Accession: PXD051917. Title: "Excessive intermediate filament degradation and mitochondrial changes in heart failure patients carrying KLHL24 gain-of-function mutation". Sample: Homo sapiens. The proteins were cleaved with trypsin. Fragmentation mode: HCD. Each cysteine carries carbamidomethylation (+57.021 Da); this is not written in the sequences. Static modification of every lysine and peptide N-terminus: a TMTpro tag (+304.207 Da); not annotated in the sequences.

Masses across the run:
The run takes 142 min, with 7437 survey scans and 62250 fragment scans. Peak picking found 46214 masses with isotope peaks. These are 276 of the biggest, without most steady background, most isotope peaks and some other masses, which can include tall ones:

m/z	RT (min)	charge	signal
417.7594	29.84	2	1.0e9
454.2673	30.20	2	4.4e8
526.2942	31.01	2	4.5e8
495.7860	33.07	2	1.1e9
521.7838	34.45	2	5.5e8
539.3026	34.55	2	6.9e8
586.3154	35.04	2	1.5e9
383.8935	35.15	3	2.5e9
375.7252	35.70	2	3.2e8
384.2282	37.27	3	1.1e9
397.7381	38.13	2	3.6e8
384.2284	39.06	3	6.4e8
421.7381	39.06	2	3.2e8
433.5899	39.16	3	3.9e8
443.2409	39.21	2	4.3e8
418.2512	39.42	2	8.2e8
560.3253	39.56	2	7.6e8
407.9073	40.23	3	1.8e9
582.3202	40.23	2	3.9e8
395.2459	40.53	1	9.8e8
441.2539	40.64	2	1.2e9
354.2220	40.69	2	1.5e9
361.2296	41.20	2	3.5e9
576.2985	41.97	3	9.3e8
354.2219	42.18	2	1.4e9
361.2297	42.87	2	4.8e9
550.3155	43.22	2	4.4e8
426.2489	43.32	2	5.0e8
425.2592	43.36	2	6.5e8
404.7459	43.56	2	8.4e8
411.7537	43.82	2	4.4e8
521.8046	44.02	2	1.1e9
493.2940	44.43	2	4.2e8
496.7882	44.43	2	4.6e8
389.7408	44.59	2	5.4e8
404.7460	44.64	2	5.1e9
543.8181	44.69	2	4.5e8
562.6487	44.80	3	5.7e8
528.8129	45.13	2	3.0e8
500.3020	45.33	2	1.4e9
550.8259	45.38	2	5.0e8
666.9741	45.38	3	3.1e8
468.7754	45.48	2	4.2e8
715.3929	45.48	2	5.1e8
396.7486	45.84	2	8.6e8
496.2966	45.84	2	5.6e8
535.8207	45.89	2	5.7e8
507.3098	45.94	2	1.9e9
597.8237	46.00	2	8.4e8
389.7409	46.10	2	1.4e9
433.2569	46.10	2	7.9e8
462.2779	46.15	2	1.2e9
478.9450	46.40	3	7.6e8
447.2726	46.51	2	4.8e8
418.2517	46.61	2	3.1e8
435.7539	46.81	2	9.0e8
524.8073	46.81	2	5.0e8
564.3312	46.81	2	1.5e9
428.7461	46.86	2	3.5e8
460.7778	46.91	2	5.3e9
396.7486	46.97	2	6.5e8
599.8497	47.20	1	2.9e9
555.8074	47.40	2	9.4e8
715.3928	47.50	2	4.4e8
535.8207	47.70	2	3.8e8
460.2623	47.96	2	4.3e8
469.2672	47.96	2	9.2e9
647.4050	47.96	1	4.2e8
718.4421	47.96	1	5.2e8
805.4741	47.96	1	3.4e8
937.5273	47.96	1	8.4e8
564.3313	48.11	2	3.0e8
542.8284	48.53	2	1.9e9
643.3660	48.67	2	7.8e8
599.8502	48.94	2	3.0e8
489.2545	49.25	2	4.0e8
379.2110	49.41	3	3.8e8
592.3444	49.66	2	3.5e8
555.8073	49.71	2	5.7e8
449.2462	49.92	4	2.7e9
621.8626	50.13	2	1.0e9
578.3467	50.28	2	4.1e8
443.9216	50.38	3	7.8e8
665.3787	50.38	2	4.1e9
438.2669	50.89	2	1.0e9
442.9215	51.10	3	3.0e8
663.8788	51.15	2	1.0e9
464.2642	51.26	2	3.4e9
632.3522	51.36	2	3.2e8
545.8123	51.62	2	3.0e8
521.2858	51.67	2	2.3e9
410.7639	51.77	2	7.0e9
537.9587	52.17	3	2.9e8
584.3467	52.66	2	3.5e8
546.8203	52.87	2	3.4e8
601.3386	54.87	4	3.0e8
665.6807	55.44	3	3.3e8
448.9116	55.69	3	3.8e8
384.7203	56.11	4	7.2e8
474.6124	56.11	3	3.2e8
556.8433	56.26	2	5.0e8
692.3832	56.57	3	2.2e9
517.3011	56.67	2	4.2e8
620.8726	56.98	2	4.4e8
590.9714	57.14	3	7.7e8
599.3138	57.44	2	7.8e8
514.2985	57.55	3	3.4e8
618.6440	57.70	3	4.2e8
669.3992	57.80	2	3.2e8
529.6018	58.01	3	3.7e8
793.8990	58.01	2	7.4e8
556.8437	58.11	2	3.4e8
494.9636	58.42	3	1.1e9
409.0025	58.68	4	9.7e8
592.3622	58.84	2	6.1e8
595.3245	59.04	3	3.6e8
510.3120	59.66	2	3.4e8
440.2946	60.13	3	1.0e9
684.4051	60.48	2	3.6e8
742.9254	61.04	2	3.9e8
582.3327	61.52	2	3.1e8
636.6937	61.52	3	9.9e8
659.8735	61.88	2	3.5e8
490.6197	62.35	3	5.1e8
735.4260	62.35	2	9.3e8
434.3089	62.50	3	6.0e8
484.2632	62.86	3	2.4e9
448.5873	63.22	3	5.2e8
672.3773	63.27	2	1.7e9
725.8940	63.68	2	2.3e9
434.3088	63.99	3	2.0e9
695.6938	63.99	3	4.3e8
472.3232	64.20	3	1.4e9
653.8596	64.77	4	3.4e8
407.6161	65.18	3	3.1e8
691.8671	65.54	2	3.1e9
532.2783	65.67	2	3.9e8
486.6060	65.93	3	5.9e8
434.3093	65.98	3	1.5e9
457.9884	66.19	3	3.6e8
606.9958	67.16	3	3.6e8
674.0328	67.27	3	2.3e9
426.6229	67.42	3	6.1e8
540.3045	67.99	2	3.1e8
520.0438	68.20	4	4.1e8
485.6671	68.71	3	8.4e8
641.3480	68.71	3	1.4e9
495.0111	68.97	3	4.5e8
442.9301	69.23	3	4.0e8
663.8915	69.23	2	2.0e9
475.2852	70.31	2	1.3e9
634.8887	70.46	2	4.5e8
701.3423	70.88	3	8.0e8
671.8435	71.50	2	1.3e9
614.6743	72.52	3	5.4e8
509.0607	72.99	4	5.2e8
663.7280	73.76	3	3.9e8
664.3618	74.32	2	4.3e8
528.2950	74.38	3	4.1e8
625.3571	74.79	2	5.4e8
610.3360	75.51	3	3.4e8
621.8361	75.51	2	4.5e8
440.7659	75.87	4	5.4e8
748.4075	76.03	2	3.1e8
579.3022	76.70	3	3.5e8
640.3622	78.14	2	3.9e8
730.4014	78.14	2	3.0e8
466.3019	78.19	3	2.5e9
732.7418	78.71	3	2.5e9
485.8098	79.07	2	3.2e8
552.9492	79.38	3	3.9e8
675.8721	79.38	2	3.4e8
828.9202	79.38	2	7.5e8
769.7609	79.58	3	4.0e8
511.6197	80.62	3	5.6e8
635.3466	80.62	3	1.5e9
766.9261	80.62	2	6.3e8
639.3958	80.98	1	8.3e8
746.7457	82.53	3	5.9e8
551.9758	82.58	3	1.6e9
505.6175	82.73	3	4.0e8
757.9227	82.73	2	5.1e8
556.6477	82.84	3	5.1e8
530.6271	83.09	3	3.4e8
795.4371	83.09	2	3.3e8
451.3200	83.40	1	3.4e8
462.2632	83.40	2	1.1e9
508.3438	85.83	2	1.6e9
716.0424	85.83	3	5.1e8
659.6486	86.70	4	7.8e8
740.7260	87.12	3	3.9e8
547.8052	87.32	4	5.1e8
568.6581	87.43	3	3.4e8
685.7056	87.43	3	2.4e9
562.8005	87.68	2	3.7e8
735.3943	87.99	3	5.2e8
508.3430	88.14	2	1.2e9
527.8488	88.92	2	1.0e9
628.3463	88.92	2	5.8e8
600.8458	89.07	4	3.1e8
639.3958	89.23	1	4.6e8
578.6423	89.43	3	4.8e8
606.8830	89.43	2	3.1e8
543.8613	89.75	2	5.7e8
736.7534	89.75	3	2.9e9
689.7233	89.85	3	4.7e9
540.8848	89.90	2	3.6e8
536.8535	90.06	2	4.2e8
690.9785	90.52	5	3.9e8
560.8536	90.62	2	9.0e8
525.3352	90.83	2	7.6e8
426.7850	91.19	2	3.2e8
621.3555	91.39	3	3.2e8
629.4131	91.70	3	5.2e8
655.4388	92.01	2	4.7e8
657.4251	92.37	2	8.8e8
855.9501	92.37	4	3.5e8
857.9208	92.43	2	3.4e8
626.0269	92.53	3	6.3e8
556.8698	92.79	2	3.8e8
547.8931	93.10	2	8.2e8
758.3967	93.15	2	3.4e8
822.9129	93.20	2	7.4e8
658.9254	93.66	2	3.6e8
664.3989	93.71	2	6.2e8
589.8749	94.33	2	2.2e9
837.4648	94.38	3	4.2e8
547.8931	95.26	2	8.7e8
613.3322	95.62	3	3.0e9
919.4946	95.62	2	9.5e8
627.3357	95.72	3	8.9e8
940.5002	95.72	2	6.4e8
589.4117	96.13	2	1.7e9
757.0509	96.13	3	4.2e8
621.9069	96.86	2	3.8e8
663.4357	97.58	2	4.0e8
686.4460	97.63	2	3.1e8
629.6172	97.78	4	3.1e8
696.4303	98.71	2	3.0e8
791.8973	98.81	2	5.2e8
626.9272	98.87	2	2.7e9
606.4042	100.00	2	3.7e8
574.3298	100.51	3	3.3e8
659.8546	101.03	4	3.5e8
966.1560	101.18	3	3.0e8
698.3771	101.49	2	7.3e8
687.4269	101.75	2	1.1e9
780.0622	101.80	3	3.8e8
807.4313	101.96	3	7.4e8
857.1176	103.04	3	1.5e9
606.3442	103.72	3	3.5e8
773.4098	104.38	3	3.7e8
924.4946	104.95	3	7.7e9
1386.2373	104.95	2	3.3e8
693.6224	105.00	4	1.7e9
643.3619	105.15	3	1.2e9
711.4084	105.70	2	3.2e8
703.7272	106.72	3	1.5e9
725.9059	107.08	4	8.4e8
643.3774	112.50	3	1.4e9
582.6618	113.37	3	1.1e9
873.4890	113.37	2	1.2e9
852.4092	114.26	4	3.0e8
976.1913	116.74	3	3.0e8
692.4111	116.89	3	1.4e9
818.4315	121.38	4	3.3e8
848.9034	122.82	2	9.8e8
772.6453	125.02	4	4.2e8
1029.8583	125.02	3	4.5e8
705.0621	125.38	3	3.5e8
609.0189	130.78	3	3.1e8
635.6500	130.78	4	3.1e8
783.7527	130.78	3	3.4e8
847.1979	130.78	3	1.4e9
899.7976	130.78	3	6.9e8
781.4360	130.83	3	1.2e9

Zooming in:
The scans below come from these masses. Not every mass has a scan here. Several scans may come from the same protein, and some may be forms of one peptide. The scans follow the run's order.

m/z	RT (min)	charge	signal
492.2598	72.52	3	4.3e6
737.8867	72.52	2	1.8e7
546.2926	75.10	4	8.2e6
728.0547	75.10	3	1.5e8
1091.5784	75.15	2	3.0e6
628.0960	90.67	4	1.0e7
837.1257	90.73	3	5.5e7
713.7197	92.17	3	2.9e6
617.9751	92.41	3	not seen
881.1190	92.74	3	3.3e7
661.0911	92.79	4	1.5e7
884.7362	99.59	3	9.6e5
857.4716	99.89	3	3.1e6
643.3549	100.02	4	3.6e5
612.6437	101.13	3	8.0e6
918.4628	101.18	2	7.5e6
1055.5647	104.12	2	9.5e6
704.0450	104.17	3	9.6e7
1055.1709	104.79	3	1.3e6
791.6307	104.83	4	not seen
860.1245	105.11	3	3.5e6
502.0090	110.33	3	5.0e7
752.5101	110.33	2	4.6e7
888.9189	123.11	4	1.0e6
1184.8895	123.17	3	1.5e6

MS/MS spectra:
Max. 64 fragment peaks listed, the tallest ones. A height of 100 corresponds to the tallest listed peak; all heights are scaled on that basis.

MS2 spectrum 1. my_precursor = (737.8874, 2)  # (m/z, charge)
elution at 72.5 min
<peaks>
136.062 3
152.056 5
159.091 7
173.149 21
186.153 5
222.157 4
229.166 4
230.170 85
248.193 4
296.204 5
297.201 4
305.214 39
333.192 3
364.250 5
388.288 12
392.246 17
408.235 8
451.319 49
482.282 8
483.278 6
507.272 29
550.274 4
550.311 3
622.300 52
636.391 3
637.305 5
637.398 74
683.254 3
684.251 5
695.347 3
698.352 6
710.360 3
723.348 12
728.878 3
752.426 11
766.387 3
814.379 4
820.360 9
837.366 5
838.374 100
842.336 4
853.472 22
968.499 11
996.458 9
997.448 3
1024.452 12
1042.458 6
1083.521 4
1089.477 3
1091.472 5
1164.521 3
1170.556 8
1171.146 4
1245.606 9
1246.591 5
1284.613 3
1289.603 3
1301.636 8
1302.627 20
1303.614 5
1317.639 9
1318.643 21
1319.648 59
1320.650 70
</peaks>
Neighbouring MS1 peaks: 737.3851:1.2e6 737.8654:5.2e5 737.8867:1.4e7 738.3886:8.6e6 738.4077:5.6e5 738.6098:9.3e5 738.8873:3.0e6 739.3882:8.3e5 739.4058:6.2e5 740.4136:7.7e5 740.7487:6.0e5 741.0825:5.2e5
Best candidate: SDDTDWK - confident
Ions assigned: y1+ +K (451.319); y2+ +W (637.398); y3+ +D (752.426); y4+ +T (853.472); y5+ +D (968.499); y6+ +D (1083.521); b1+ +S (392.246); b2+ +D (507.272); b3+ +D (622.300); b4+ +T (723.348); b5+ +D (838.374); b6+ +W (1024.452); b5-H2O+ (820.360); a1+ (364.250); a6+ (996.458); precursor-H2O++ (728.878); Imm-W (159.091); intact tag (305.214)

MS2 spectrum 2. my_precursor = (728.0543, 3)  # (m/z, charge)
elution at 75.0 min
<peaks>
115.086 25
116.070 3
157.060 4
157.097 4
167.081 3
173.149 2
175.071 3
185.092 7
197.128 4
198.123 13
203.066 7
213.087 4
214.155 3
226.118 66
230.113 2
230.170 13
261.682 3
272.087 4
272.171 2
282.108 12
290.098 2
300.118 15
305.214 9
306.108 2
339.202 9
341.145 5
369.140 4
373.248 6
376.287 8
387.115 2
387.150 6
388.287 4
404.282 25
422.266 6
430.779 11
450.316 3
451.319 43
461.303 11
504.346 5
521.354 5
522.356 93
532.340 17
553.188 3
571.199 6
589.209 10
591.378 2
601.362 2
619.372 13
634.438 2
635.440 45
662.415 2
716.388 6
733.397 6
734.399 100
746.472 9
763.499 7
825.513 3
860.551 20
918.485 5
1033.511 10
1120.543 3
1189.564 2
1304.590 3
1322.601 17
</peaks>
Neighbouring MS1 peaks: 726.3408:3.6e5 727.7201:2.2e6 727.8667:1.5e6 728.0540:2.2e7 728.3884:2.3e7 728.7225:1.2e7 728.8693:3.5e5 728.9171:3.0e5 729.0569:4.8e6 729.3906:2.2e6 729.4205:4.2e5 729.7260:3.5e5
Best candidate: VGASDPSDSSDPQIAK - confident
Ions assigned: y1+ +K (451.319); y2+ +A (522.356); y2++ (261.682); y3+ +I (635.440); y4+ +Q (763.499); y5+ +P (860.551); y5++ (430.779); b1+ +V (404.282); b2+ +G (461.303); b3+ +A (532.340); b4+ +S (619.372); b5+ +D (734.399); b7+ +PS (918.485); b8+ +D (1033.511); b9+ +S (1120.543); b11+ +SD (1322.601); y4-NH3+ (746.472); y5-NH3++ (422.266); b4-H2O+ (601.362); b5-H2O+ (716.388); b10-H2O+ (1189.564); b11-H2O+ (1304.590); a1+ (376.287); a3+ (504.346); a4+ (591.378); internal-SS-H2O (157.060); internal-PS-CO (157.097); internal-PS-H2O (167.081); internal-SS (175.071); internal-PS (185.092); internal-PQ-CO (198.123); internal-SD (203.066); internal-DP (213.087); internal-PQ (226.118); internal-SDS-H2O (272.087); internal-SDP-H2O (282.108); internal-SDS (290.098); internal-SDP (300.118); internal-PQI (339.202); internal-DPQ (341.145); internal-SDPS (387.150); internal-PSDSSD (589.209); intact tag (305.214)

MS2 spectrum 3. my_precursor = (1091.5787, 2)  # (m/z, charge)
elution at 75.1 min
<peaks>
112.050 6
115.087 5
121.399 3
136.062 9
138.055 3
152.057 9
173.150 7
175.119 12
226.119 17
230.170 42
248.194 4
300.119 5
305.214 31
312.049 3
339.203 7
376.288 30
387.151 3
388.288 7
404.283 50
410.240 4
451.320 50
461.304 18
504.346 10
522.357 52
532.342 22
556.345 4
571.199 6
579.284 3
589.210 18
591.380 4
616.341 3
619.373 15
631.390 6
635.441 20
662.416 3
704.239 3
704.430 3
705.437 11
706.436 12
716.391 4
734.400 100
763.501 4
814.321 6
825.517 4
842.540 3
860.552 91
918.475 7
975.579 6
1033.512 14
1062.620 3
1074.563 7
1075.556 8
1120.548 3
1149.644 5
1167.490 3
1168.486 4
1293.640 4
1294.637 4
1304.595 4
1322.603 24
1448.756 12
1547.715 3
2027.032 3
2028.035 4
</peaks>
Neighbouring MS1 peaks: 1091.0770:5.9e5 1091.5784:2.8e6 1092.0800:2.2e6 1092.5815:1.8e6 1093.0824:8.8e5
The same neutral mass as scan 2, in a different charge state and at about the same time. The peaks in common include that scan's b8+, b9+, b11+, y1+, y2+, y3+, y4+ and y5+.
Best candidate: VGASDPSDSSDPQIAK - confident
Ions assigned: y1+ +K (451.320); y2+ +A (522.357); y3+ +I (635.441); y4+ +Q (763.501); y5+ +P (860.552); y6+ +D (975.579); y7+ +S (1062.620); y8+ +S (1149.644); y11+ +PSD (1448.756); b1+ +V (404.283); b2+ +G (461.304); b3+ +A (532.342); b4+ +S (619.373); b5+ +D (734.400); b8+ +PSD (1033.512); b9+ +S (1120.548); b11+ +SD (1322.603); b13+ +PQ (1547.715); b5-H2O+ (716.391); b11-H2O+ (1304.595); a1+ (376.288); a3+ (504.346); a4+ (591.380); internal-PQ (226.119); internal-SDP (300.119); internal-PQI (339.203); internal-SDPS (387.151); internal-PQIA (410.240); internal-PSDSSD (589.210); intact tag (305.214)

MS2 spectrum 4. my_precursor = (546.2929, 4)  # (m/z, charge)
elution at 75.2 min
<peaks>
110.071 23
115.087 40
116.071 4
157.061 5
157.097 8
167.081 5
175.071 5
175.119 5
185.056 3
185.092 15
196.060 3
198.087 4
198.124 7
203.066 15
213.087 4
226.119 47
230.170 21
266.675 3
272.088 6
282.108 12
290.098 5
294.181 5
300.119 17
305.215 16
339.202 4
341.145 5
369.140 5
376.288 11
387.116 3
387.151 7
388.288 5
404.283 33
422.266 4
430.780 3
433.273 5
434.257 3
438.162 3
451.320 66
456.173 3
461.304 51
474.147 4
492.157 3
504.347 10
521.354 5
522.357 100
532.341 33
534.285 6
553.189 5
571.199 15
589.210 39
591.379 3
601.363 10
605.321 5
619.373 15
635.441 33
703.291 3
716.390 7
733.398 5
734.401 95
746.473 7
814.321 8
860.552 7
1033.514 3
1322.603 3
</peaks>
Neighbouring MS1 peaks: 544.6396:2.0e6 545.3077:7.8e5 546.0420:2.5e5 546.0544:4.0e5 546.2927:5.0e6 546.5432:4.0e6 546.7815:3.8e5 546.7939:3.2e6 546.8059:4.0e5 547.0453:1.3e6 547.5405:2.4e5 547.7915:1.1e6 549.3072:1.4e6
Same neutral mass as scan 3, in a different charge state and at about the same time. The peaks in common include that scan's b4+, b5+, b8+, b11+, y1+, y2+, y3+ and y5+.
Best candidate: VGASDPSDSSDPQIAK - confident
Ions assigned: y1+ +K (451.320); y2+ +A (522.357); y3+ +I (635.441); y5+ +PQ (860.552); y5++ (430.780); b1+ +V (404.283); b2+ +G (461.304); b3+ +A (532.341); b4+ +S (619.373); b5+ +D (734.401); b8+ +PSD (1033.514); b11+ +SSD (1322.603); y4-NH3+ (746.473); y5-NH3++ (422.266); b4-H2O+ (601.363); b5-H2O+ (716.390); a1+ (376.288); a3+ (504.347); a4+ (591.379); internal-SS-H2O (157.061); internal-PS-CO (157.097); internal-PS-H2O (167.081); internal-SS (175.071); internal-SD-H2O (185.056); internal-PS (185.092); internal-PQ-CO (198.124); internal-SD (203.066); internal-DP (213.087); internal-PQ (226.119); internal-SDS-H2O (272.088); internal-SDP-H2O (282.108); internal-SDS (290.098); internal-SDP (300.119); internal-PQI (339.202); internal-DPQ (341.145); internal-SDPS (387.151); internal-PSDSSD (589.210); intact tag (305.215)

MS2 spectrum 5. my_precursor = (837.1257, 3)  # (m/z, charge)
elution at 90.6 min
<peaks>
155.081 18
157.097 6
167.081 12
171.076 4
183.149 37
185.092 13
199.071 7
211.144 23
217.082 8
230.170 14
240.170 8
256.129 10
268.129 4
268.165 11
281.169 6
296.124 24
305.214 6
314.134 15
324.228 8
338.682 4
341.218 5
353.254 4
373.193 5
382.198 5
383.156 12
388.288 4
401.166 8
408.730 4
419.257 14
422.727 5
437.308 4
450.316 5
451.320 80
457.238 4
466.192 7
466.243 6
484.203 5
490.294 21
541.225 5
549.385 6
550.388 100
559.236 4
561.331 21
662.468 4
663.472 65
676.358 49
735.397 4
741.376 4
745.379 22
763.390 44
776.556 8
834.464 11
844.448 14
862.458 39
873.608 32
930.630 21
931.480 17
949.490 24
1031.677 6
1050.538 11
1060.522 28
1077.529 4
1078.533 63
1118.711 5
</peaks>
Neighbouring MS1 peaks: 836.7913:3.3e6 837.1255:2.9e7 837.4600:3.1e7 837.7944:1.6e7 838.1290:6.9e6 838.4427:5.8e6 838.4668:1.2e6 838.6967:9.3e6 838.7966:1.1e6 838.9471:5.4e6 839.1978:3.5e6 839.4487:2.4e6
Best candidate: NAADSVSEPSESTGPIIVK - confident
Ions assigned: y1+ +K (451.320); y2+ +V (550.388); y3+ +I (663.472); y4+ +I (776.556); y5+ +P (873.608); y5++ (437.308); y6+ +G (930.630); y7+ +T (1031.677); y8+ +S (1118.711); b1+ +N (419.257); b2+ +A (490.294); b3+ +A (561.331); b4+ +D (676.358); b5+ +S (763.390); b6+ +V (862.458); b7+ +S (949.490); b8+ +E (1078.533); b5-H2O+ (745.379); b6-H2O+ (844.448); b7-H2O+ (931.480); b8-H2O+ (1060.522); a5+ (735.397); a6+ (834.464); a8+ (1050.538); internal-GP (155.081); internal-PS-CO (157.097); internal-PS-H2O (167.081); internal-PI-CO (183.149); internal-PS (185.092); internal-SE-H2O (199.071); internal-PI (211.144); internal-SE (217.082); internal-TGP (256.129); internal-GPI (268.165); internal-SEP-H2O (296.124); internal-SEP (314.134); internal-PII (324.228); internal-SEPS (401.166); internal-PSESTG (559.236); intact tag (305.214)

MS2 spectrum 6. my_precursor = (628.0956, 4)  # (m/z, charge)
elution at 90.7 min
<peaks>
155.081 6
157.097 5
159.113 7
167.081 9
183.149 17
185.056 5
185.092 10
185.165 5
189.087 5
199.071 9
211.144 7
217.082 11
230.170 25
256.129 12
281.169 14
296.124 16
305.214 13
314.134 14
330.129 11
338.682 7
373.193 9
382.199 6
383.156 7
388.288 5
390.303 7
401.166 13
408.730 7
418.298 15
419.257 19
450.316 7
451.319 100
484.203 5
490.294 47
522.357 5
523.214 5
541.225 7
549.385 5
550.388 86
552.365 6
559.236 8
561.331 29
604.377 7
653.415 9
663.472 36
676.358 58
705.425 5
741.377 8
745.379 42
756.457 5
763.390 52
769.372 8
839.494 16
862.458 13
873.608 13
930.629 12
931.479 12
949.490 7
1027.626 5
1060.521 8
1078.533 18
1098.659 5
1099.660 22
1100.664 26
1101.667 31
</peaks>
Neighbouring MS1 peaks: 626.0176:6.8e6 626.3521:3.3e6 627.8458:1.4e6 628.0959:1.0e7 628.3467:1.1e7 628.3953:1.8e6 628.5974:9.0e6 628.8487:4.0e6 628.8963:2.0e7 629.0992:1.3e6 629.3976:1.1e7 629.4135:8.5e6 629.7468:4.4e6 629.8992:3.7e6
The same neutral mass as scan 5, at another charge and at about the same time. The peaks in common include scan 5's b6+, b7+, b8+, y1+, y2+, y3+, y5+ and y6+.
Best candidate: NAADSVSEPSESTGPIIVK - confident
Ions assigned: y1+ +K (451.319); y2+ +V (550.388); y3+ +I (663.472); y5+ +PI (873.608); y6+ +G (930.629); b1+ +N (419.257); b2+ +A (490.294); b3+ +A (561.331); b4+ +D (676.358); b5+ +S (763.390); b6+ +V (862.458); b7+ +S (949.490); b8+ +E (1078.533); b5-H2O+ (745.379); b7-H2O+ (931.479); b8-H2O+ (1060.521); internal-GP (155.081); internal-PS-CO (157.097); internal-PS-H2O (167.081); internal-PI-CO (183.149); internal-PS (185.092); internal-ST (189.087); internal-SE-H2O (199.071); internal-PI (211.144); internal-SE (217.082); internal-TGP (256.129); internal-SEP-H2O (296.124); internal-SEP (314.134); internal-SEPS (401.166); internal-PSESTG (559.236); intact tag (305.214)

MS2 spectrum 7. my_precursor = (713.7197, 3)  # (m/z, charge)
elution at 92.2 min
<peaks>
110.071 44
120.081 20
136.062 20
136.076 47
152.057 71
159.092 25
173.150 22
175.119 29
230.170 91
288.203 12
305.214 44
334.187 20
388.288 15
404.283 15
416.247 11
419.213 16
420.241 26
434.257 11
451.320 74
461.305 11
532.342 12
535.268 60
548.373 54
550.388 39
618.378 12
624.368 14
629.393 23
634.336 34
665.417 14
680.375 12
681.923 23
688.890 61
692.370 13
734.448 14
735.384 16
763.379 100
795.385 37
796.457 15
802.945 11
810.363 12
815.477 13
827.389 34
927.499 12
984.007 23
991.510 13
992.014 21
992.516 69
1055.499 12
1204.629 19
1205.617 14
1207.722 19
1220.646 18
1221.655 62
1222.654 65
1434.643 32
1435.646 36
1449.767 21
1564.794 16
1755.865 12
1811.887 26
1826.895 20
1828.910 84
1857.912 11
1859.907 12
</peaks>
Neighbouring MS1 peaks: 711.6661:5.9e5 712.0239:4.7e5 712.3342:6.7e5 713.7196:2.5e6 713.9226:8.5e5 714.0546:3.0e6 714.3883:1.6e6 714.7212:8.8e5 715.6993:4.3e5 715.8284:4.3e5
Best candidate: DDVEPPRVMMDVK - confident
Ions assigned: y1+ +K (451.320); y2+ +V (550.388); y3+ +D (665.417); y4+ +M (796.457); y5+ +M (927.499); y9++ (688.890); y11++ +VE (802.945); b1+ +D (420.241); b2+ +D (535.268); b3+ +V (634.336); b4+ +E (763.379); b11++ (795.385); y9-NH3++ (680.375); a4+ (735.384); intact tag (305.214)

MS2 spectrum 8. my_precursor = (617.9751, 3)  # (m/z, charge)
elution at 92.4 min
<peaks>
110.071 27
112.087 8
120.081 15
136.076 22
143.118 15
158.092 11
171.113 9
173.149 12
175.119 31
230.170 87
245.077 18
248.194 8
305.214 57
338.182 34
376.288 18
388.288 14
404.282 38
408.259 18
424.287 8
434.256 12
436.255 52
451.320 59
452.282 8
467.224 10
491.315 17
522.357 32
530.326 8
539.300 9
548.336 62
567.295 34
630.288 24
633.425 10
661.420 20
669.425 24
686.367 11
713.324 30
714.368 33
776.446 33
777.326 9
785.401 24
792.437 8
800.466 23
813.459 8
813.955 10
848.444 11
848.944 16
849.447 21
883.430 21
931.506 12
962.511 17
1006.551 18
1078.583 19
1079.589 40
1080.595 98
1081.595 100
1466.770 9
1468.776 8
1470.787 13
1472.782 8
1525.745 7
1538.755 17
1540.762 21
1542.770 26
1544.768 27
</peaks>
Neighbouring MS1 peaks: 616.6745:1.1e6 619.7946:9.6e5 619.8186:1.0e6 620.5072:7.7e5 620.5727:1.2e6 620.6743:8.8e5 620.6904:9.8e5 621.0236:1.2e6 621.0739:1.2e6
Best candidate: VSGLDEGLM(+15.99)YEYR - confident
Ions assigned: y1+ +R (175.119); y2+ +Y (338.182); y3+ +E (467.224); y4+ +Y (630.288); y5+ +M(+15.99) (777.326); b1+ +V (404.282); b2+ +S (491.315); b3+ +G (548.336); b4+ +L (661.420); b5+ +D (776.446); b7+ +EG (962.511); y1-NH3+ (158.092); y5-CH4SO+ (713.324); y7-CH4SO+ (883.430); b3-H2O+ (530.326); a1+ (376.288); a4+ (633.425); Imm-R-NH3 (112.087); Imm-Y (136.076); intact tag (305.214)

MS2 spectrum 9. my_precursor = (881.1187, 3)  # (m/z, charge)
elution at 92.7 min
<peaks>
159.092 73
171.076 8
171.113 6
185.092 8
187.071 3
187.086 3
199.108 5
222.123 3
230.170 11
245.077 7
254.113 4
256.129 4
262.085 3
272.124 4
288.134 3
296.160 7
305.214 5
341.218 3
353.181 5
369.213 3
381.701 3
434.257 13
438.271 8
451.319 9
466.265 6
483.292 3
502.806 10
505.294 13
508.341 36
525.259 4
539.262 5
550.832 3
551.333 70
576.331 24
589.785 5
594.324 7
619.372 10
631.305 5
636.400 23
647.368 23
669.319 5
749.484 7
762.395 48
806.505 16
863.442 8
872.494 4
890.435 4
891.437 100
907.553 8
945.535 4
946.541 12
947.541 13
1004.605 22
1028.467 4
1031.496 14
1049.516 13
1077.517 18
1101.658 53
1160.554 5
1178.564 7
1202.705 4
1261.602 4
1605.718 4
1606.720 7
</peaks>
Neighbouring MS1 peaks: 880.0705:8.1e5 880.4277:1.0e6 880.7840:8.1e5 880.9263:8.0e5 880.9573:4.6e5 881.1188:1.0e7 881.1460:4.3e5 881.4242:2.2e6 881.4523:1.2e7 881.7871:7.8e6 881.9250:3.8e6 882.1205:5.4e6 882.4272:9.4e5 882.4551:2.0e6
Best candidate: EAAADEWTTCTPPTGLQGK - confident
Ions assigned: y1+ +K (451.319); y2+ +G (508.341); y3+ +Q (636.400); y4+ +L (749.484); y5+ +G (806.505); y6+ +T (907.553); y7+ +P (1004.605); y7++ (502.806); y8+ +P (1101.658); y8++ (551.333); y9+ +T (1202.705); b1+ +E (434.257); b2+ +A (505.294); b3+ +A (576.331); b4+ +A (647.368); b5+ +D (762.395); b6+ +E (891.437); b7+ +W (1077.517); b8+ +T (1178.564); y3-NH3+ (619.372); b8-H2O+ (1160.554); b9-H2O+ (1261.602); a6+ (863.442); a7+ (1049.516); internal-GL (171.113); internal-AD (187.071); internal-TP (199.108); internal-DE (245.077); internal-PTG (256.129); internal-TC (262.085); internal-WT (288.134); internal-TPP (296.160); internal-PPTG (353.181); internal-PTGL (369.213); internal-PPTGL (466.265); internal-PPTGLQ (594.324); Imm-W (159.092); intact tag (305.214)

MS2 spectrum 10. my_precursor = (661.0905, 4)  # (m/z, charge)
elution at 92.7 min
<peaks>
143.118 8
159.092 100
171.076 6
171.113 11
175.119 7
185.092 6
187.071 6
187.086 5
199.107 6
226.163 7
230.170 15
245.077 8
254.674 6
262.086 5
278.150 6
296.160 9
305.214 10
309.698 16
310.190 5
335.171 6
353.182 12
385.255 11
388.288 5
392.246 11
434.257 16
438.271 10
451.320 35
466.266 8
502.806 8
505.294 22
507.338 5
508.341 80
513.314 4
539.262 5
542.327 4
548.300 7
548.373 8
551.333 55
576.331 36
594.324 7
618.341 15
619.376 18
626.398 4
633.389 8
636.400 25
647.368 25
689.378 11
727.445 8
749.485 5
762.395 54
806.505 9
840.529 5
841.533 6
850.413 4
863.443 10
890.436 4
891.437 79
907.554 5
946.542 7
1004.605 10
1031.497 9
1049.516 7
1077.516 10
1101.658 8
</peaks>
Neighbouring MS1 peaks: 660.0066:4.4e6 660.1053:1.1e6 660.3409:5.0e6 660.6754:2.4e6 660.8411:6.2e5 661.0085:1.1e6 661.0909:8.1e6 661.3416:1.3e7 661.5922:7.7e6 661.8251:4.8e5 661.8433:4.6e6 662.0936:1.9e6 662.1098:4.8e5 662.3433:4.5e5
Same neutral mass as scan 9, at another charge and at about the same time. The peaks in common include that scan's y3+, y4+, y5+, y6+, y7+, y7++, y8+ and y8++.
Best candidate: EAAADEWTTCTPPTGLQGK - confident
Ions assigned: y1+ +K (451.320); y1++ (226.163); y2+ +G (508.341); y2++ (254.674); y3+ +Q (636.400); y4+ +L (749.485); y5+ +G (806.505); y6+ +T (907.554); y7+ +P (1004.605); y7++ (502.806); y8+ +P (1101.658); y8++ (551.333); b1+ +E (434.257); b2+ +A (505.294); b3+ +A (576.331); b4+ +A (647.368); b5+ +D (762.395); b6+ +E (891.437); b7+ +W (1077.516); y3-NH3+ (619.376); y3-NH3++ (310.190); y8-H2O++ (542.327); a6+ (863.443); a7+ (1049.516); internal-GL-CO (143.118); internal-GL (171.113); internal-AD (187.071); internal-TP (199.107); internal-DE (245.077); internal-TC (262.086); internal-TPP-H2O (278.150); internal-TPP (296.160); internal-PPTG (353.182); internal-PPTGL (466.266); internal-PPTGLQ (594.324); Imm-W (159.092); intact tag (305.214)
Probable co-eluting peptide: SPEACCELTLQPLR/3 at m/z 660.01, with y1+ (175.119); y3+ (385.255); y4+ (513.314); b3+ (618.341); y5+ (626.398); b4+ (689.378); y6+ (727.445); y7+ (840.529)

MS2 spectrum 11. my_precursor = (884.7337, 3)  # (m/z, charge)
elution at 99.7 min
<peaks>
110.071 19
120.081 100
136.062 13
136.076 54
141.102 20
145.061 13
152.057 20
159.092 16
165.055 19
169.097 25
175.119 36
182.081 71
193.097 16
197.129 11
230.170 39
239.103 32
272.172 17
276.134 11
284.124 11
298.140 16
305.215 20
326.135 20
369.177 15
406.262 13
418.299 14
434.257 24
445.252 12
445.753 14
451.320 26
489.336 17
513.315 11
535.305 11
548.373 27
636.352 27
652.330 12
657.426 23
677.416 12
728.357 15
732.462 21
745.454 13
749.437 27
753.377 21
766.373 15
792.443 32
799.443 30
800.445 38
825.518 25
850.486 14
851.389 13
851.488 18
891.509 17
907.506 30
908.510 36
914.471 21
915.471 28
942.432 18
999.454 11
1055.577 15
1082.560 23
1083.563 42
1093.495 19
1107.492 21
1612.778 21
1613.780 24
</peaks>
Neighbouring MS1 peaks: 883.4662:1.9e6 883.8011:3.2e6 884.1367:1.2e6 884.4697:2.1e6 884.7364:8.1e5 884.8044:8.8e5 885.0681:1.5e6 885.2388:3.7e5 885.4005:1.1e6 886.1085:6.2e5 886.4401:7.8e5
Best candidate: ESMTLCWSRPESDGGSEISGY - confident
Ions assigned: y1+ +Y (182.081); y2+ +G (239.103); y3+ +S (326.135); b1+ +E (434.257); b3+ +SM (652.330); b4+ +T (753.377); b9++ (728.357); b13++ (942.432); b15++ +GG (999.454); b17++ +SE (1107.492); a1+ (406.262); Imm-Y (136.076); Imm-W (159.092); intact tag (305.215)

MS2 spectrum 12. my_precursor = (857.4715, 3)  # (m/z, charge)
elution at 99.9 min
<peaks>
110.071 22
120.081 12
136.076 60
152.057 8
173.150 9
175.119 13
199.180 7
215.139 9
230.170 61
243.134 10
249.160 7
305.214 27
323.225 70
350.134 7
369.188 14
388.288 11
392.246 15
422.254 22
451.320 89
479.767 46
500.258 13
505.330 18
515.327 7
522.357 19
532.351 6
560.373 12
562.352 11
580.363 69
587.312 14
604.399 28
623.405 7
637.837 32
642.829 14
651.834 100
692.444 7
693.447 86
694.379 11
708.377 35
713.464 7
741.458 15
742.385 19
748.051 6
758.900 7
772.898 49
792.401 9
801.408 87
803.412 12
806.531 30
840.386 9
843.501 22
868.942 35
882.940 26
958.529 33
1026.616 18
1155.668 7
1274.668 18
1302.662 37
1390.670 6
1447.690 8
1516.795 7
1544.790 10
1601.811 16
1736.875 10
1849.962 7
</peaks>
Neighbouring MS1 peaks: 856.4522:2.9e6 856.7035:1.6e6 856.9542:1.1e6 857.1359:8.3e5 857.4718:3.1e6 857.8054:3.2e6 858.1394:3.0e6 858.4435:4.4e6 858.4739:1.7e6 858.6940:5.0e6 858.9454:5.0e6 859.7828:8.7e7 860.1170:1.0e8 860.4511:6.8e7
Best candidate: ARPVDDGGTEIEGYILEK - confident
Ions assigned: y1+ +K (451.320); y2+ +E (580.363); y3+ +L (693.447); y4+ +I (806.531); y6+ +GY (1026.616); y7+ +E (1155.668); b2+ +AR (532.351); b5+ +PVD (843.501); b5++ (422.254); b6+ +D (958.529); b6++ (479.767); b9++ +GGT (587.312); b10+ +E (1302.662); b10++ (651.834); b11++ +I (708.377); b12+ +E (1544.790); b12++ (772.898); b13+ +G (1601.811); b13++ (801.408); b14++ +Y (882.940); y2-H2O+ (562.352); b2-NH3+ (515.327); b10-H2O++ (642.829); b13-H2O++ (792.401); a10+ (1274.668); a12+ (1516.795); internal-EI-CO (215.139); internal-EI (243.134); internal-EGY (350.134); Imm-Y (136.076); intact tag (305.214)

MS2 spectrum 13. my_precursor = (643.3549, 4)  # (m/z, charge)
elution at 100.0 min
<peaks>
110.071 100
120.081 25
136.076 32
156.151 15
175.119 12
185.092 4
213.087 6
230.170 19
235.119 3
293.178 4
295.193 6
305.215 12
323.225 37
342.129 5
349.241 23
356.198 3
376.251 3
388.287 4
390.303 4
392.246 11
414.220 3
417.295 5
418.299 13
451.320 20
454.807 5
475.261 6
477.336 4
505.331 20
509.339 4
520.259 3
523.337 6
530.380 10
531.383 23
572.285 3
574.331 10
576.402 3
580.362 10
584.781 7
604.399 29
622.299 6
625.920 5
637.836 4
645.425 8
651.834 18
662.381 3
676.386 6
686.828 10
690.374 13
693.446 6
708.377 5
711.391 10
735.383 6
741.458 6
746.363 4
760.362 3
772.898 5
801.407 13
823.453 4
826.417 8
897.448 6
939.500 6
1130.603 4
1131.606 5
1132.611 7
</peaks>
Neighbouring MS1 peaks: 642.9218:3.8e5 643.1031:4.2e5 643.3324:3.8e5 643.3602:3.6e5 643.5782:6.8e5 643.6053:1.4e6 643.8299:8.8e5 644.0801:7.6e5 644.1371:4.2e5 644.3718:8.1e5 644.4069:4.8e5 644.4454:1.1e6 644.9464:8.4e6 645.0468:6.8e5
Same neutral mass as scan 12, in a different charge state and at about the same time. The peaks in common include scan 12's b10++, b11++, b12++, b13++, y1+, y2+ and y3+.
Best candidate: ARPVDDGGTEIEGYILEK - fairly confident
Ions assigned: y1+ +K (451.320); y2+ +E (580.362); y3+ +L (693.446); b1+ +A (376.251); b10++ (651.834); b11++ +I (708.377); b12++ +E (772.898); b13++ +G (801.407); Imm-Y (136.076); intact tag (305.215)

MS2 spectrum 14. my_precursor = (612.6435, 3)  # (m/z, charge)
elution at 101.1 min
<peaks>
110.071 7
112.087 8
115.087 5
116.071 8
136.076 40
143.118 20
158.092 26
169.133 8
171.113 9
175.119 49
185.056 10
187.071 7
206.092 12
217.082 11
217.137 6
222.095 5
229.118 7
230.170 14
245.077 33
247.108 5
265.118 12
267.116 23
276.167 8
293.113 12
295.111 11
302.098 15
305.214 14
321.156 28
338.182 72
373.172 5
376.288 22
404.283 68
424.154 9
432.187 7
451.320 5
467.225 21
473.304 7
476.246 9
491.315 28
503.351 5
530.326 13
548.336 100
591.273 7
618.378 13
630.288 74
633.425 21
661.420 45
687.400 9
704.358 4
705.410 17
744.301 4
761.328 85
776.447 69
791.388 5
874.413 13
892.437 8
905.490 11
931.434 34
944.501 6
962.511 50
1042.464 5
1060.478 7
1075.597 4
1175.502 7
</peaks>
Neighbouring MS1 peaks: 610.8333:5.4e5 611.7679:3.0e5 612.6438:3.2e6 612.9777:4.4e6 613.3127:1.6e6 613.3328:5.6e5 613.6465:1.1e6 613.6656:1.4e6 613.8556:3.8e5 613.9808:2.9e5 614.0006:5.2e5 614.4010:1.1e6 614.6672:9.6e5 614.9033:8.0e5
Against scan 8, this peptide measures about 15.99 Da lighter. The peaks in common include that scan's b3+, b4+, b5+, b7+, y1+, y2+, y3+ and y4+. Shifted by that mass: scan 8's y5+ to 761.328.
Best candidate: VSGLDEGLMYEYR - confident
Ions assigned: y1+ +R (175.119); y2+ +Y (338.182); y3+ +E (467.225); y4+ +Y (630.288); y5+ +M (761.328); y6+ +L (874.413); y7+ +G (931.434); y8+ +E (1060.478); y9+ +D (1175.502); b1+ +V (404.283); b2+ +S (491.315); b3+ +G (548.336); b4+ +L (661.420); b5+ +D (776.447); b6+ +E (905.490); b7+ +G (962.511); b8+ +L (1075.597); y1-NH3+ (158.092); y2-NH3+ (321.156); y5-NH3+ (744.301); y8-H2O+ (1042.464); b2-H2O+ (473.304); b3-H2O+ (530.326); b7-H2O+ (944.501); a1+ (376.288); a4+ (633.425); internal-GL-CO (143.118); internal-GL (171.113); internal-EG (187.071); internal-DE-CO (217.082); internal-LD (229.118); internal-DE (245.077); internal-YE-CO (265.118); internal-MY-CO (267.116); internal-YE (293.113); internal-MY (295.111); internal-DEG (302.098); internal-SGLD (373.172); internal-MYE (424.154); Imm-R-NH3 (112.087); Imm-Y (136.076); intact tag (305.214)
Probable co-eluting peptide: VVDSLQTSLDAETR/3 at m/z 613.33, with y2+ (276.167); y4+ (476.246); b2+ (503.351); y5+ (591.273); b3+ (618.378); y6+ (704.358); b4+ (705.410); y7+ (791.388); y8+ (892.437)

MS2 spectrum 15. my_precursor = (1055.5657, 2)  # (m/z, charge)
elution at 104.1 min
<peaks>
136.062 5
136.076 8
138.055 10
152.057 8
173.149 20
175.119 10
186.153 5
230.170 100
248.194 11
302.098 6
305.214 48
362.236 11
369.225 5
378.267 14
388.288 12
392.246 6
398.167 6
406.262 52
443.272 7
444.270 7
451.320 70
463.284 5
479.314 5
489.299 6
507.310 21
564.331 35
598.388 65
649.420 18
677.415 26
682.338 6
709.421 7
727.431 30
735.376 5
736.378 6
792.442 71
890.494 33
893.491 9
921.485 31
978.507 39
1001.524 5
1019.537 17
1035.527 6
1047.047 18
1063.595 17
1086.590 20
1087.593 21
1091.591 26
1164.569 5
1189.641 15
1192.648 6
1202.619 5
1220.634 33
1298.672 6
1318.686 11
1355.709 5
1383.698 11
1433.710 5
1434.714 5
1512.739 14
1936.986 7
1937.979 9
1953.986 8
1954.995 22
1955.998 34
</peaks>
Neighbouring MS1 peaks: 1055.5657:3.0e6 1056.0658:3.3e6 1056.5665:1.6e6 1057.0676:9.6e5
Best candidate: TTGLDEGLEYEFK - confident
Ions assigned: y1+ +K (451.320); y2+ +F (598.388); y3+ +E (727.431); y4+ +Y (890.494); y5+ +E (1019.537); y7+ +GL (1189.641); y8+ +E (1318.686); y9+ +D (1433.710); b1+ +T (406.262); b2+ +T (507.310); b3+ +G (564.331); b4+ +L (677.415); b5+ +D (792.442); b6+ +E (921.485); b7+ +G (978.507); b8+ +L (1091.591); b9+ +E (1220.634); b10+ +Y (1383.698); b11+ +E (1512.739); y3-H2O+ (709.421); y5-H2O+ (1001.524); b2-H2O+ (489.299); b9-H2O+ (1202.619); a1+ (378.267); a2+ (479.314); a4+ (649.420); a6+ (893.491); a8+ (1063.595); a10+ (1355.709); precursor-NH3++ (1047.047); internal-DEG (302.098); Imm-Y (136.076); intact tag (305.214); y9+ 13C (1434.714)

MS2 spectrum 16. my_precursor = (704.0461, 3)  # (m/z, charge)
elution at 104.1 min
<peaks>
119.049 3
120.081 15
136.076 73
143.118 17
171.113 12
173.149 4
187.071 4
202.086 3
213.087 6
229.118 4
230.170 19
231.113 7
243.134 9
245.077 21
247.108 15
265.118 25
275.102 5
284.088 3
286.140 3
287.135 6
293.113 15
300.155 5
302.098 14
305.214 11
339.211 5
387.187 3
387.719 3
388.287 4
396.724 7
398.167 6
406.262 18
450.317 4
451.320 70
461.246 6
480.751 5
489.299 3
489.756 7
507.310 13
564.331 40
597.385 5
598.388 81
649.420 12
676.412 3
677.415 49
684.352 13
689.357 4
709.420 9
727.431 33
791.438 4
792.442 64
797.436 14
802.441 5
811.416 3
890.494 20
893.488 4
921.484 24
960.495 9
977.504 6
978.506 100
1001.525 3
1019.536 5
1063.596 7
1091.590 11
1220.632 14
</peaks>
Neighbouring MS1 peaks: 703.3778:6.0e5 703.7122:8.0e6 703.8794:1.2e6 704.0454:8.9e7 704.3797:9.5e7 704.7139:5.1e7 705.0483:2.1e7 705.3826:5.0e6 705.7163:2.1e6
Same neutral mass as scan 15, in a different charge state and at about the same time. Shared peaks include that scan's b7+, b8+, b9+, y1+, y2+, y3+, y4+ and y5+.
Best candidate: TTGLDEGLEYEFK - confident
Ions assigned: y1+ +K (451.320); y2+ +F (598.388); y3+ +E (727.431); y4+ +Y (890.494); y5+ +E (1019.536); b1+ +T (406.262); b2+ +T (507.310); b3+ +G (564.331); b4+ +L (677.415); b5+ +D (792.442); b6+ +E (921.484); b7+ +G (978.506); b8+ +L (1091.590); b9+ +E (1220.632); y3-H2O+ (709.420); y5-H2O+ (1001.525); b2-H2O+ (489.299); b7-H2O+ (960.495); a4+ (649.420); a6+ (893.488); a8+ (1063.596); internal-GL-CO (143.118); internal-GL (171.113); internal-EG (187.071); internal-LD (229.118); internal-LE (243.134); internal-DE (245.077); internal-EY-CO (265.118); internal-EY-H2O (275.102); internal-DEG-H2O (284.088); internal-GLD (286.140); internal-EY (293.113); internal-EGL (300.155); internal-DEG (302.098); internal-TGLD (387.187); Imm-F (120.081); Imm-Y (136.076); intact tag (305.214)

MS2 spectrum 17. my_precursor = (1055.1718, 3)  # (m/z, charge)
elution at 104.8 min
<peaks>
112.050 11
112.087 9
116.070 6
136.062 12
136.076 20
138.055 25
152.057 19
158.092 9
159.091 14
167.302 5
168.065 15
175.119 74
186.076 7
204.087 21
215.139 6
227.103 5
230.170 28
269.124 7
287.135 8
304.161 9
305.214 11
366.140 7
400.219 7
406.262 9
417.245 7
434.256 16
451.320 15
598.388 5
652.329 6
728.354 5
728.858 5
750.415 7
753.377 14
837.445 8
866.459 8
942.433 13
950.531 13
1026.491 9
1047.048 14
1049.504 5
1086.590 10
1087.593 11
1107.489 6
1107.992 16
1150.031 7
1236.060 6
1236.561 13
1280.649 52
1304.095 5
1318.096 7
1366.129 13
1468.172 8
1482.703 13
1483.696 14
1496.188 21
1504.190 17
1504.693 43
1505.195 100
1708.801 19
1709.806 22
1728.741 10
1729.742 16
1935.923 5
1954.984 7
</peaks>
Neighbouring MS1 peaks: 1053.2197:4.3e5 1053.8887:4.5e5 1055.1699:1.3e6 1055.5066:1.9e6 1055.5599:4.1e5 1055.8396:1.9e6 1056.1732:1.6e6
Against scan 11, this peptide measures about 511.31 Da heavier. Shared peaks include scan 11's b1+, b3+, b4+, b9++, b13++ and b17++. Moved by the same mass: that scan's y2+ to 750.415 (y6+ here), y3+ to 837.445 (y7+ here).
Best candidate: ESMTLCWSRPESDGGSEISGYIIER - confident
Ions assigned: y1+ +R (175.119); y2+ +E (304.161); y3+ +I (417.245); y6+ +GYI (750.415); y7+ +S (837.445); y8+ +I (950.531); y12+ (1280.649); y14+ +SD (1482.703); y16+ +PE (1708.801); b1+ +E (434.256); b3+ +SM (652.329); b4+ +T (753.377); b5+ +L (866.459); b6+ +C (1026.491); b9++ +WSR (728.354); b13++ (942.433); b17++ (1107.489); b20++ +ISG (1236.060); y1-NH3+ (158.092); y2-NH3+ (287.135); y3-NH3+ (400.219); a1+ (406.262); precursor-NH3+++ (1049.504); Imm-R-NH3 (112.087); Imm-Y (136.076); Imm-W (159.091); intact tag (305.214); b9++ 13C (728.858); b17++ 13C (1107.992); b20++ 13C (1236.561); y14+ 13C (1483.696); y16+ 13C (1709.806)

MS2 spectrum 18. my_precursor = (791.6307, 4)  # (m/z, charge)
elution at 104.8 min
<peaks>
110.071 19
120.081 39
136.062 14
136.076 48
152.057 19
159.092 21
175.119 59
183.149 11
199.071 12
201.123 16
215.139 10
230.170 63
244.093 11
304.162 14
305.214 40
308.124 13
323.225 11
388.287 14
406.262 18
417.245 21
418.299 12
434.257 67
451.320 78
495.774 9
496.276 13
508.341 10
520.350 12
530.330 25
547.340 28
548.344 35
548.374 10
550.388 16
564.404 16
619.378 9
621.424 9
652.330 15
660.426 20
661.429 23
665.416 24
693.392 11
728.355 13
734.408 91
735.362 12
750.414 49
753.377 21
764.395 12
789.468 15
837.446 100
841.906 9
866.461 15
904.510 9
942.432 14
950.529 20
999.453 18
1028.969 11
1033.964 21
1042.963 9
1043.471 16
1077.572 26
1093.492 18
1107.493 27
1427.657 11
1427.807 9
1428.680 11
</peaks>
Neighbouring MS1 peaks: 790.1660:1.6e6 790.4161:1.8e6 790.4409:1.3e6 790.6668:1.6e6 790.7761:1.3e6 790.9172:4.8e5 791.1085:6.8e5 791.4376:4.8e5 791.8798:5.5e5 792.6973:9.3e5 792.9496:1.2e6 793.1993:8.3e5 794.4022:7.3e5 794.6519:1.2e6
The same neutral mass as scan 17, in a different charge state and at about the same time. Shared peaks include that scan's b13++, b17++, y1+, y2+, y3+, y6+, y7+ and y8+.
Best candidate: ESMTLCWSRPESDGGSEISGYIIER - confident
Ions assigned: y1+ +R (175.119); y2+ +E (304.162); y3+ +I (417.245); y4+ +I (530.330); y5+ +Y (693.392); y6+ +G (750.414); y7+ +S (837.446); y8+ +I (950.529); b1+ +E (434.257); b3+ +SM (652.330); b4+ +T (753.377); b5+ +L (866.461); b9++ (728.355); b13++ (942.432); b15++ +GG (999.453); b16++ +S (1042.963); b17++ +E (1107.493); b4-H2O+ (735.362); b16-H2O++ (1033.964); a1+ (406.262); internal-IS (201.123); internal-TL (215.139); internal-SGY (308.124); Imm-Y (136.076); Imm-W (159.092); intact tag (305.214); b16++ 13C (1043.471)

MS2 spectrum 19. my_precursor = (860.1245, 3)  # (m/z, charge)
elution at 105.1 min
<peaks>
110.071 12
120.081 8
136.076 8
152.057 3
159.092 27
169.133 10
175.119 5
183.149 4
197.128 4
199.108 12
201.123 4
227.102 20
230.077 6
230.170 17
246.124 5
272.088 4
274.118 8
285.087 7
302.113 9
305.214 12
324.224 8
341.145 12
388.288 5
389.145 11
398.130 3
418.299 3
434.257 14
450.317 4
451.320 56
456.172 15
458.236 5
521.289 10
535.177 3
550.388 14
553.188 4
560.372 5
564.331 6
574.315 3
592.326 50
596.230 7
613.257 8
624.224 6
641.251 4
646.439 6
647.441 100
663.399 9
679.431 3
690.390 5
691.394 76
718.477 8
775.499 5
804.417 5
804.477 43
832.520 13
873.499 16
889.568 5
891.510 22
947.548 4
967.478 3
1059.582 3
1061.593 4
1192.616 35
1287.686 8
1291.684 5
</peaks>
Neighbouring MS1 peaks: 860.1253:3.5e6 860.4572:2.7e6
Best candidate: ESAVLSWDVPENDGGAPVK - confident
Ions assigned: y1+ +K (451.320); y2+ +V (550.388); y3+ +P (647.441); y3++ (324.224); y4+ +A (718.477); y5+ +G (775.499); y6+ +G (832.520); y7+ +D (947.548); y8+ +N (1061.593); y10+ +PE (1287.686); b1+ +E (434.257); b2+ +S (521.289); b3+ +A (592.326); b4+ +V (691.394); b5+ +L (804.477); b6+ +S (891.510); b8+ +WD (1192.616); b9+ +V (1291.684); b3-H2O+ (574.315); b6-H2O+ (873.499); b7-H2O+ (1059.582); a3+ (564.331); a4+ (663.399); internal-VP-CO (169.133); internal-VP (197.128); internal-PE-CO (199.108); internal-LS (201.123); internal-PE (227.102); internal-ND (230.077); internal-SW-CO (246.124); internal-SW (274.118); internal-WD (302.113); internal-PEN (341.145); internal-SWD (389.145); internal-PEND (456.172); Imm-W (159.092); intact tag (305.214)

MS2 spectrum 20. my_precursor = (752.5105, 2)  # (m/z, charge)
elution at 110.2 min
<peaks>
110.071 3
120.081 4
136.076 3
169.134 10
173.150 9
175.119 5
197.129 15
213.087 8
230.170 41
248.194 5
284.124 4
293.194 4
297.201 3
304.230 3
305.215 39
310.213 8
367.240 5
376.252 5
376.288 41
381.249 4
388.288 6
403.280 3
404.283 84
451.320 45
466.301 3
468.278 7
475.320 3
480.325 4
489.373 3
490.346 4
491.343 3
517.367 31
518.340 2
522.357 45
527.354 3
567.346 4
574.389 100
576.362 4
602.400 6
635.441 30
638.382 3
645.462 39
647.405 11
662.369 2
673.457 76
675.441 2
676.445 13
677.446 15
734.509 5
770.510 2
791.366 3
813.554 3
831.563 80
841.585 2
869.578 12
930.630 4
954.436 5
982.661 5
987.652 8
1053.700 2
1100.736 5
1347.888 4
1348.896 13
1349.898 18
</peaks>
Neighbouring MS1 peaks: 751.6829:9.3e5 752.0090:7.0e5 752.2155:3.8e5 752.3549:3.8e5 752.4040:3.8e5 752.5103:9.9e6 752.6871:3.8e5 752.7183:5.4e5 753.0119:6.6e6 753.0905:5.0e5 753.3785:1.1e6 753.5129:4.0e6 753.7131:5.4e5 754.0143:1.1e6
Best candidate: VLGVPVIAK - confident
Ions assigned: y1+ +K (451.320); y2+ +A (522.357); y3+ +I (635.441); y4+ +V (734.509); y5+ +P (831.563); y6+ +V (930.630); y7+ +G (987.652); y8+ +L (1100.736); b1+ +V (404.283); b2+ +L (517.367); b3+ +G (574.389); b4+ +V (673.457); b5+ +P (770.510); b6+ +V (869.578); b7+ +I (982.661); b8+ +A (1053.700); a1+ (376.288); a2+ (489.373); a4+ (645.462); a6+ (841.585); internal-VP-CO (169.134); internal-VP (197.129); internal-PVI (310.213); internal-PVIA (381.249); intact tag (305.215)

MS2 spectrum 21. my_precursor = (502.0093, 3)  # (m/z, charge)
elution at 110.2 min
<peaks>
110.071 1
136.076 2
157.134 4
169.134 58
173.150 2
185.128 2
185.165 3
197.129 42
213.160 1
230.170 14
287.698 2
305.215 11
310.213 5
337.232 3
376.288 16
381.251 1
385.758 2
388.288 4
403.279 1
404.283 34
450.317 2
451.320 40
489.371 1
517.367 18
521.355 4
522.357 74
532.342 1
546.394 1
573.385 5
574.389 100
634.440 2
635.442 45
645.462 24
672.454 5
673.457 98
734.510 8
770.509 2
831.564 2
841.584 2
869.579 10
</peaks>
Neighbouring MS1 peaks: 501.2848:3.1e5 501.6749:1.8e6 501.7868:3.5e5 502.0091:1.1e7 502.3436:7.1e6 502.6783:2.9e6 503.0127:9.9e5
Same neutral mass as scan 20, in a different charge state and at about the same time. The peaks in common include that scan's b4+, b5+, b6+, y1+, y2+, y3+, y4+ and y5+.
Best candidate: VLGVPVIAK - confident
Ions assigned: y1+ +K (451.320); y2+ +A (522.357); y3+ +I (635.442); y4+ +V (734.510); y5+ +P (831.564); b1+ +V (404.283); b2+ +L (517.367); b3+ +G (574.389); b4+ +V (673.457); b5+ +P (770.509); b6+ +V (869.579); a1+ (376.288); a2+ (489.371); a3+ (546.394); a4+ (645.462); a6+ (841.584); internal-IA-CO (157.134); internal-VP-CO (169.134); internal-IA (185.128); internal-VI-CO (185.165); internal-VP (197.129); internal-VI (213.160); internal-PVI (310.213); internal-PVIA (381.251); intact tag (305.215)

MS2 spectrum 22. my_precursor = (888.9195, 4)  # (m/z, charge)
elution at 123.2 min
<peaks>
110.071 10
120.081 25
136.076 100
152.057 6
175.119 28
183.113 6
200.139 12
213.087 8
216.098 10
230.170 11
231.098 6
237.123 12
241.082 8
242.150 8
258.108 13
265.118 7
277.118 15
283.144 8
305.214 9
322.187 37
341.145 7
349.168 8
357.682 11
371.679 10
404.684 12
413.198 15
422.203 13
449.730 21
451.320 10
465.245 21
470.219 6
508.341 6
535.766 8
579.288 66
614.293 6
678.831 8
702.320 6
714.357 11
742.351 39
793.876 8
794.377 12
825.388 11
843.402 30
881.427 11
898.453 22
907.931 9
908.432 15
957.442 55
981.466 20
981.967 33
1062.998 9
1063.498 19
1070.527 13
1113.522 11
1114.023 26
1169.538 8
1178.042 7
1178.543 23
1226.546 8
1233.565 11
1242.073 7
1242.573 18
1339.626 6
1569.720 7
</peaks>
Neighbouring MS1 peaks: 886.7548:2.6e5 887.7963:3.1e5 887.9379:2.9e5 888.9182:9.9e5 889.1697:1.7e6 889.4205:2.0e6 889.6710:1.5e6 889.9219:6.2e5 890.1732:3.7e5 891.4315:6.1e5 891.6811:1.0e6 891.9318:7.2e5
Best candidate: CNYTNIQETYFEVTELTEDQRYEFR - confident
Ions assigned: y1+ +R (175.119); y2+ +F (322.187); y4+ +YE (614.293); y6+ +QR (898.453); y6++ (449.730); y10++ (678.831); y12++ +TE (793.876); y14++ +EV (907.931); y15++ +F (981.466); y16++ +Y (1062.998); y17++ +T (1113.522); y18++ +E (1178.042); y19++ +Q (1242.073); b1+ +C (465.245); b2+ +N (579.288); b3+ +Y (742.351); b4+ +T (843.402); b5+ +N (957.442); b6+ +I (1070.527); y6-NH3+ (881.427); y9-NH3+ (1226.546); y10-NH3+ (1339.626); y12-NH3+ (1569.720); y18-NH3++ (1169.538); y19-NH3++ (1233.565); b4-H2O+ (825.388); a3+ (714.357); internal-ET-H2O (213.087); internal-TN (216.098); internal-ET (231.098); internal-YT-CO (237.123); internal-IQ (242.150); internal-QE (258.108); internal-YT (265.118); internal-FE (277.118); Imm-F (120.081); Imm-Y (136.076); intact tag (305.214); y12++ 13C (794.377); y14++ 13C (908.432); y15++ 13C (981.967); y16++ 13C (1063.498); y17++ 13C (1114.023); y19++ 13C (1242.573)

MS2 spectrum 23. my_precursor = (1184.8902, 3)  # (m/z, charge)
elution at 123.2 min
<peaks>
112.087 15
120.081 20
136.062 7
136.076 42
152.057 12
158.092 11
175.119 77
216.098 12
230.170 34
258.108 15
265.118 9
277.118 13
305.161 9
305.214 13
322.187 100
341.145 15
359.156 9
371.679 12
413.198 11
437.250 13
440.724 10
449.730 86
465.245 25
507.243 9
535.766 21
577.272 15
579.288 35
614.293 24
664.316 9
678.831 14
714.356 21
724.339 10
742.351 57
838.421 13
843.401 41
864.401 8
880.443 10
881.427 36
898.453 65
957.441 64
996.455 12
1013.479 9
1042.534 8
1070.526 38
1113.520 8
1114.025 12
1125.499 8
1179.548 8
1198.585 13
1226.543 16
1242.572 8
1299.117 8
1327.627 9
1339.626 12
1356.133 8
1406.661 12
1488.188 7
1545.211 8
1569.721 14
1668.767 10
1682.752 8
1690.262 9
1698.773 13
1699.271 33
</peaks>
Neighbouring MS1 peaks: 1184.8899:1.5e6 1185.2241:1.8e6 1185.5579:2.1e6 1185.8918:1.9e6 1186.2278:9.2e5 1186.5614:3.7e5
Same neutral mass as scan 22, at another charge and at about the same time. The peaks in common include that scan's b6+, y1+, y2+, y4+, y6+, y6++, y10++ and y17++.
Best candidate: CNYTNIQETYFEVTELTEDQRYEFR - confident
Ions assigned: y1+ +R (175.119); y2+ +F (322.187); y4+ +YE (614.293); y6+ +QR (898.453); y6++ (449.730); y7+ +D (1013.479); y7++ (507.243); y10++ +LTE (678.831); y17++ (1113.520); b1+ +C (465.245); b2+ +N (579.288); b3+ +Y (742.351); b4+ +T (843.401); b5+ +N (957.441); b6+ +I (1070.526); b7+ +Q (1198.585); b8+ +E (1327.627); y1-NH3+ (158.092); y2-NH3+ (305.161); y6-H2O+ (880.443); y6-NH3+ (881.427); y6-H2O++ (440.724); y7-NH3+ (996.455); y8-NH3+ (1125.499); y9-NH3+ (1226.543); y10-NH3+ (1339.626); y12-NH3+ (1569.721); b3-H2O+ (724.339); a1+ (437.250); a3+ (714.356); a6+ (1042.534); internal-TN (216.098); internal-QE (258.108); internal-YT (265.118); internal-FE (277.118); internal-QET-H2O (341.145); internal-QET (359.156); internal-QRYE (577.272); Imm-R-NH3 (112.087); Imm-F (120.081); Imm-Y (136.076); intact tag (305.214); y17++ 13C (1114.025)

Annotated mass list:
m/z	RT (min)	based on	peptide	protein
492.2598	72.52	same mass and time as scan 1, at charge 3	SDDTDWK	TTN
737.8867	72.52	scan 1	SDDTDWK	TTN
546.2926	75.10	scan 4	VGASDPSDSSDPQIAK	TTN
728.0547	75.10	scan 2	VGASDPSDSSDPQIAK	TTN
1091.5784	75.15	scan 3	VGASDPSDSSDPQIAK	TTN
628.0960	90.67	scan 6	NAADSVSEPSESTGPIIVK	TTN
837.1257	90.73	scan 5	NAADSVSEPSESTGPIIVK	TTN
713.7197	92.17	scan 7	DDVEPPRVMMDVK	TTN
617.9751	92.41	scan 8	VSGLDEGLM(+15.99)YEYR	TTN
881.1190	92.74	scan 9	EAAADEWTTCTPPTGLQGK	TTN
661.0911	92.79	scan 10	EAAADEWTTCTPPTGLQGK	TTN
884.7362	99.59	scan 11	ESMTLCWSRPESDGGSEISGY	TTN
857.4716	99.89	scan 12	ARPVDDGGTEIEGYILEK	TTN
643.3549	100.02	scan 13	ARPVDDGGTEIEGYILEK	TTN
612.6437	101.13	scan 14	VSGLDEGLMYEYR	TTN
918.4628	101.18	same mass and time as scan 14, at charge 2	VSGLDEGLMYEYR	TTN
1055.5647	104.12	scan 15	TTGLDEGLEYEFK	TTN
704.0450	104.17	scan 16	TTGLDEGLEYEFK	TTN
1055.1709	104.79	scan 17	ESMTLCWSRPESDGGSEISGYIIER	TTN
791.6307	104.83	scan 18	ESMTLCWSRPESDGGSEISGYIIER	TTN
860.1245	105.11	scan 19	ESAVLSWDVPENDGGAPVK	TTN
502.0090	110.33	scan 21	VLGVPVIAK	TTN
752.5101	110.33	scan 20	VLGVPVIAK	TTN
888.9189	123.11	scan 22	CNYTNIQETYFEVTELTEDQRYEFR	TTN
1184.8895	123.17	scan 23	CNYTNIQETYFEVTELTEDQRYEFR	TTN

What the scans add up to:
- Scans 1, 2, 3, 4, 5, 6, 7, 8, 9, 10, 11, 12, 13, 14, 15, 16, 17, 18, 19, 20, 21, 22 and 23: 13 peptides of Titin (TTN, Q8WZ42). These scans cover residues 25225-25233, 25493-25505, 25850-25867, 25970-25988, 26575-26587, 26661-26685, 26690-26721, 26924-26948, 27052-27058, 27090-27105 and 27219-27237 of its 34350 residues.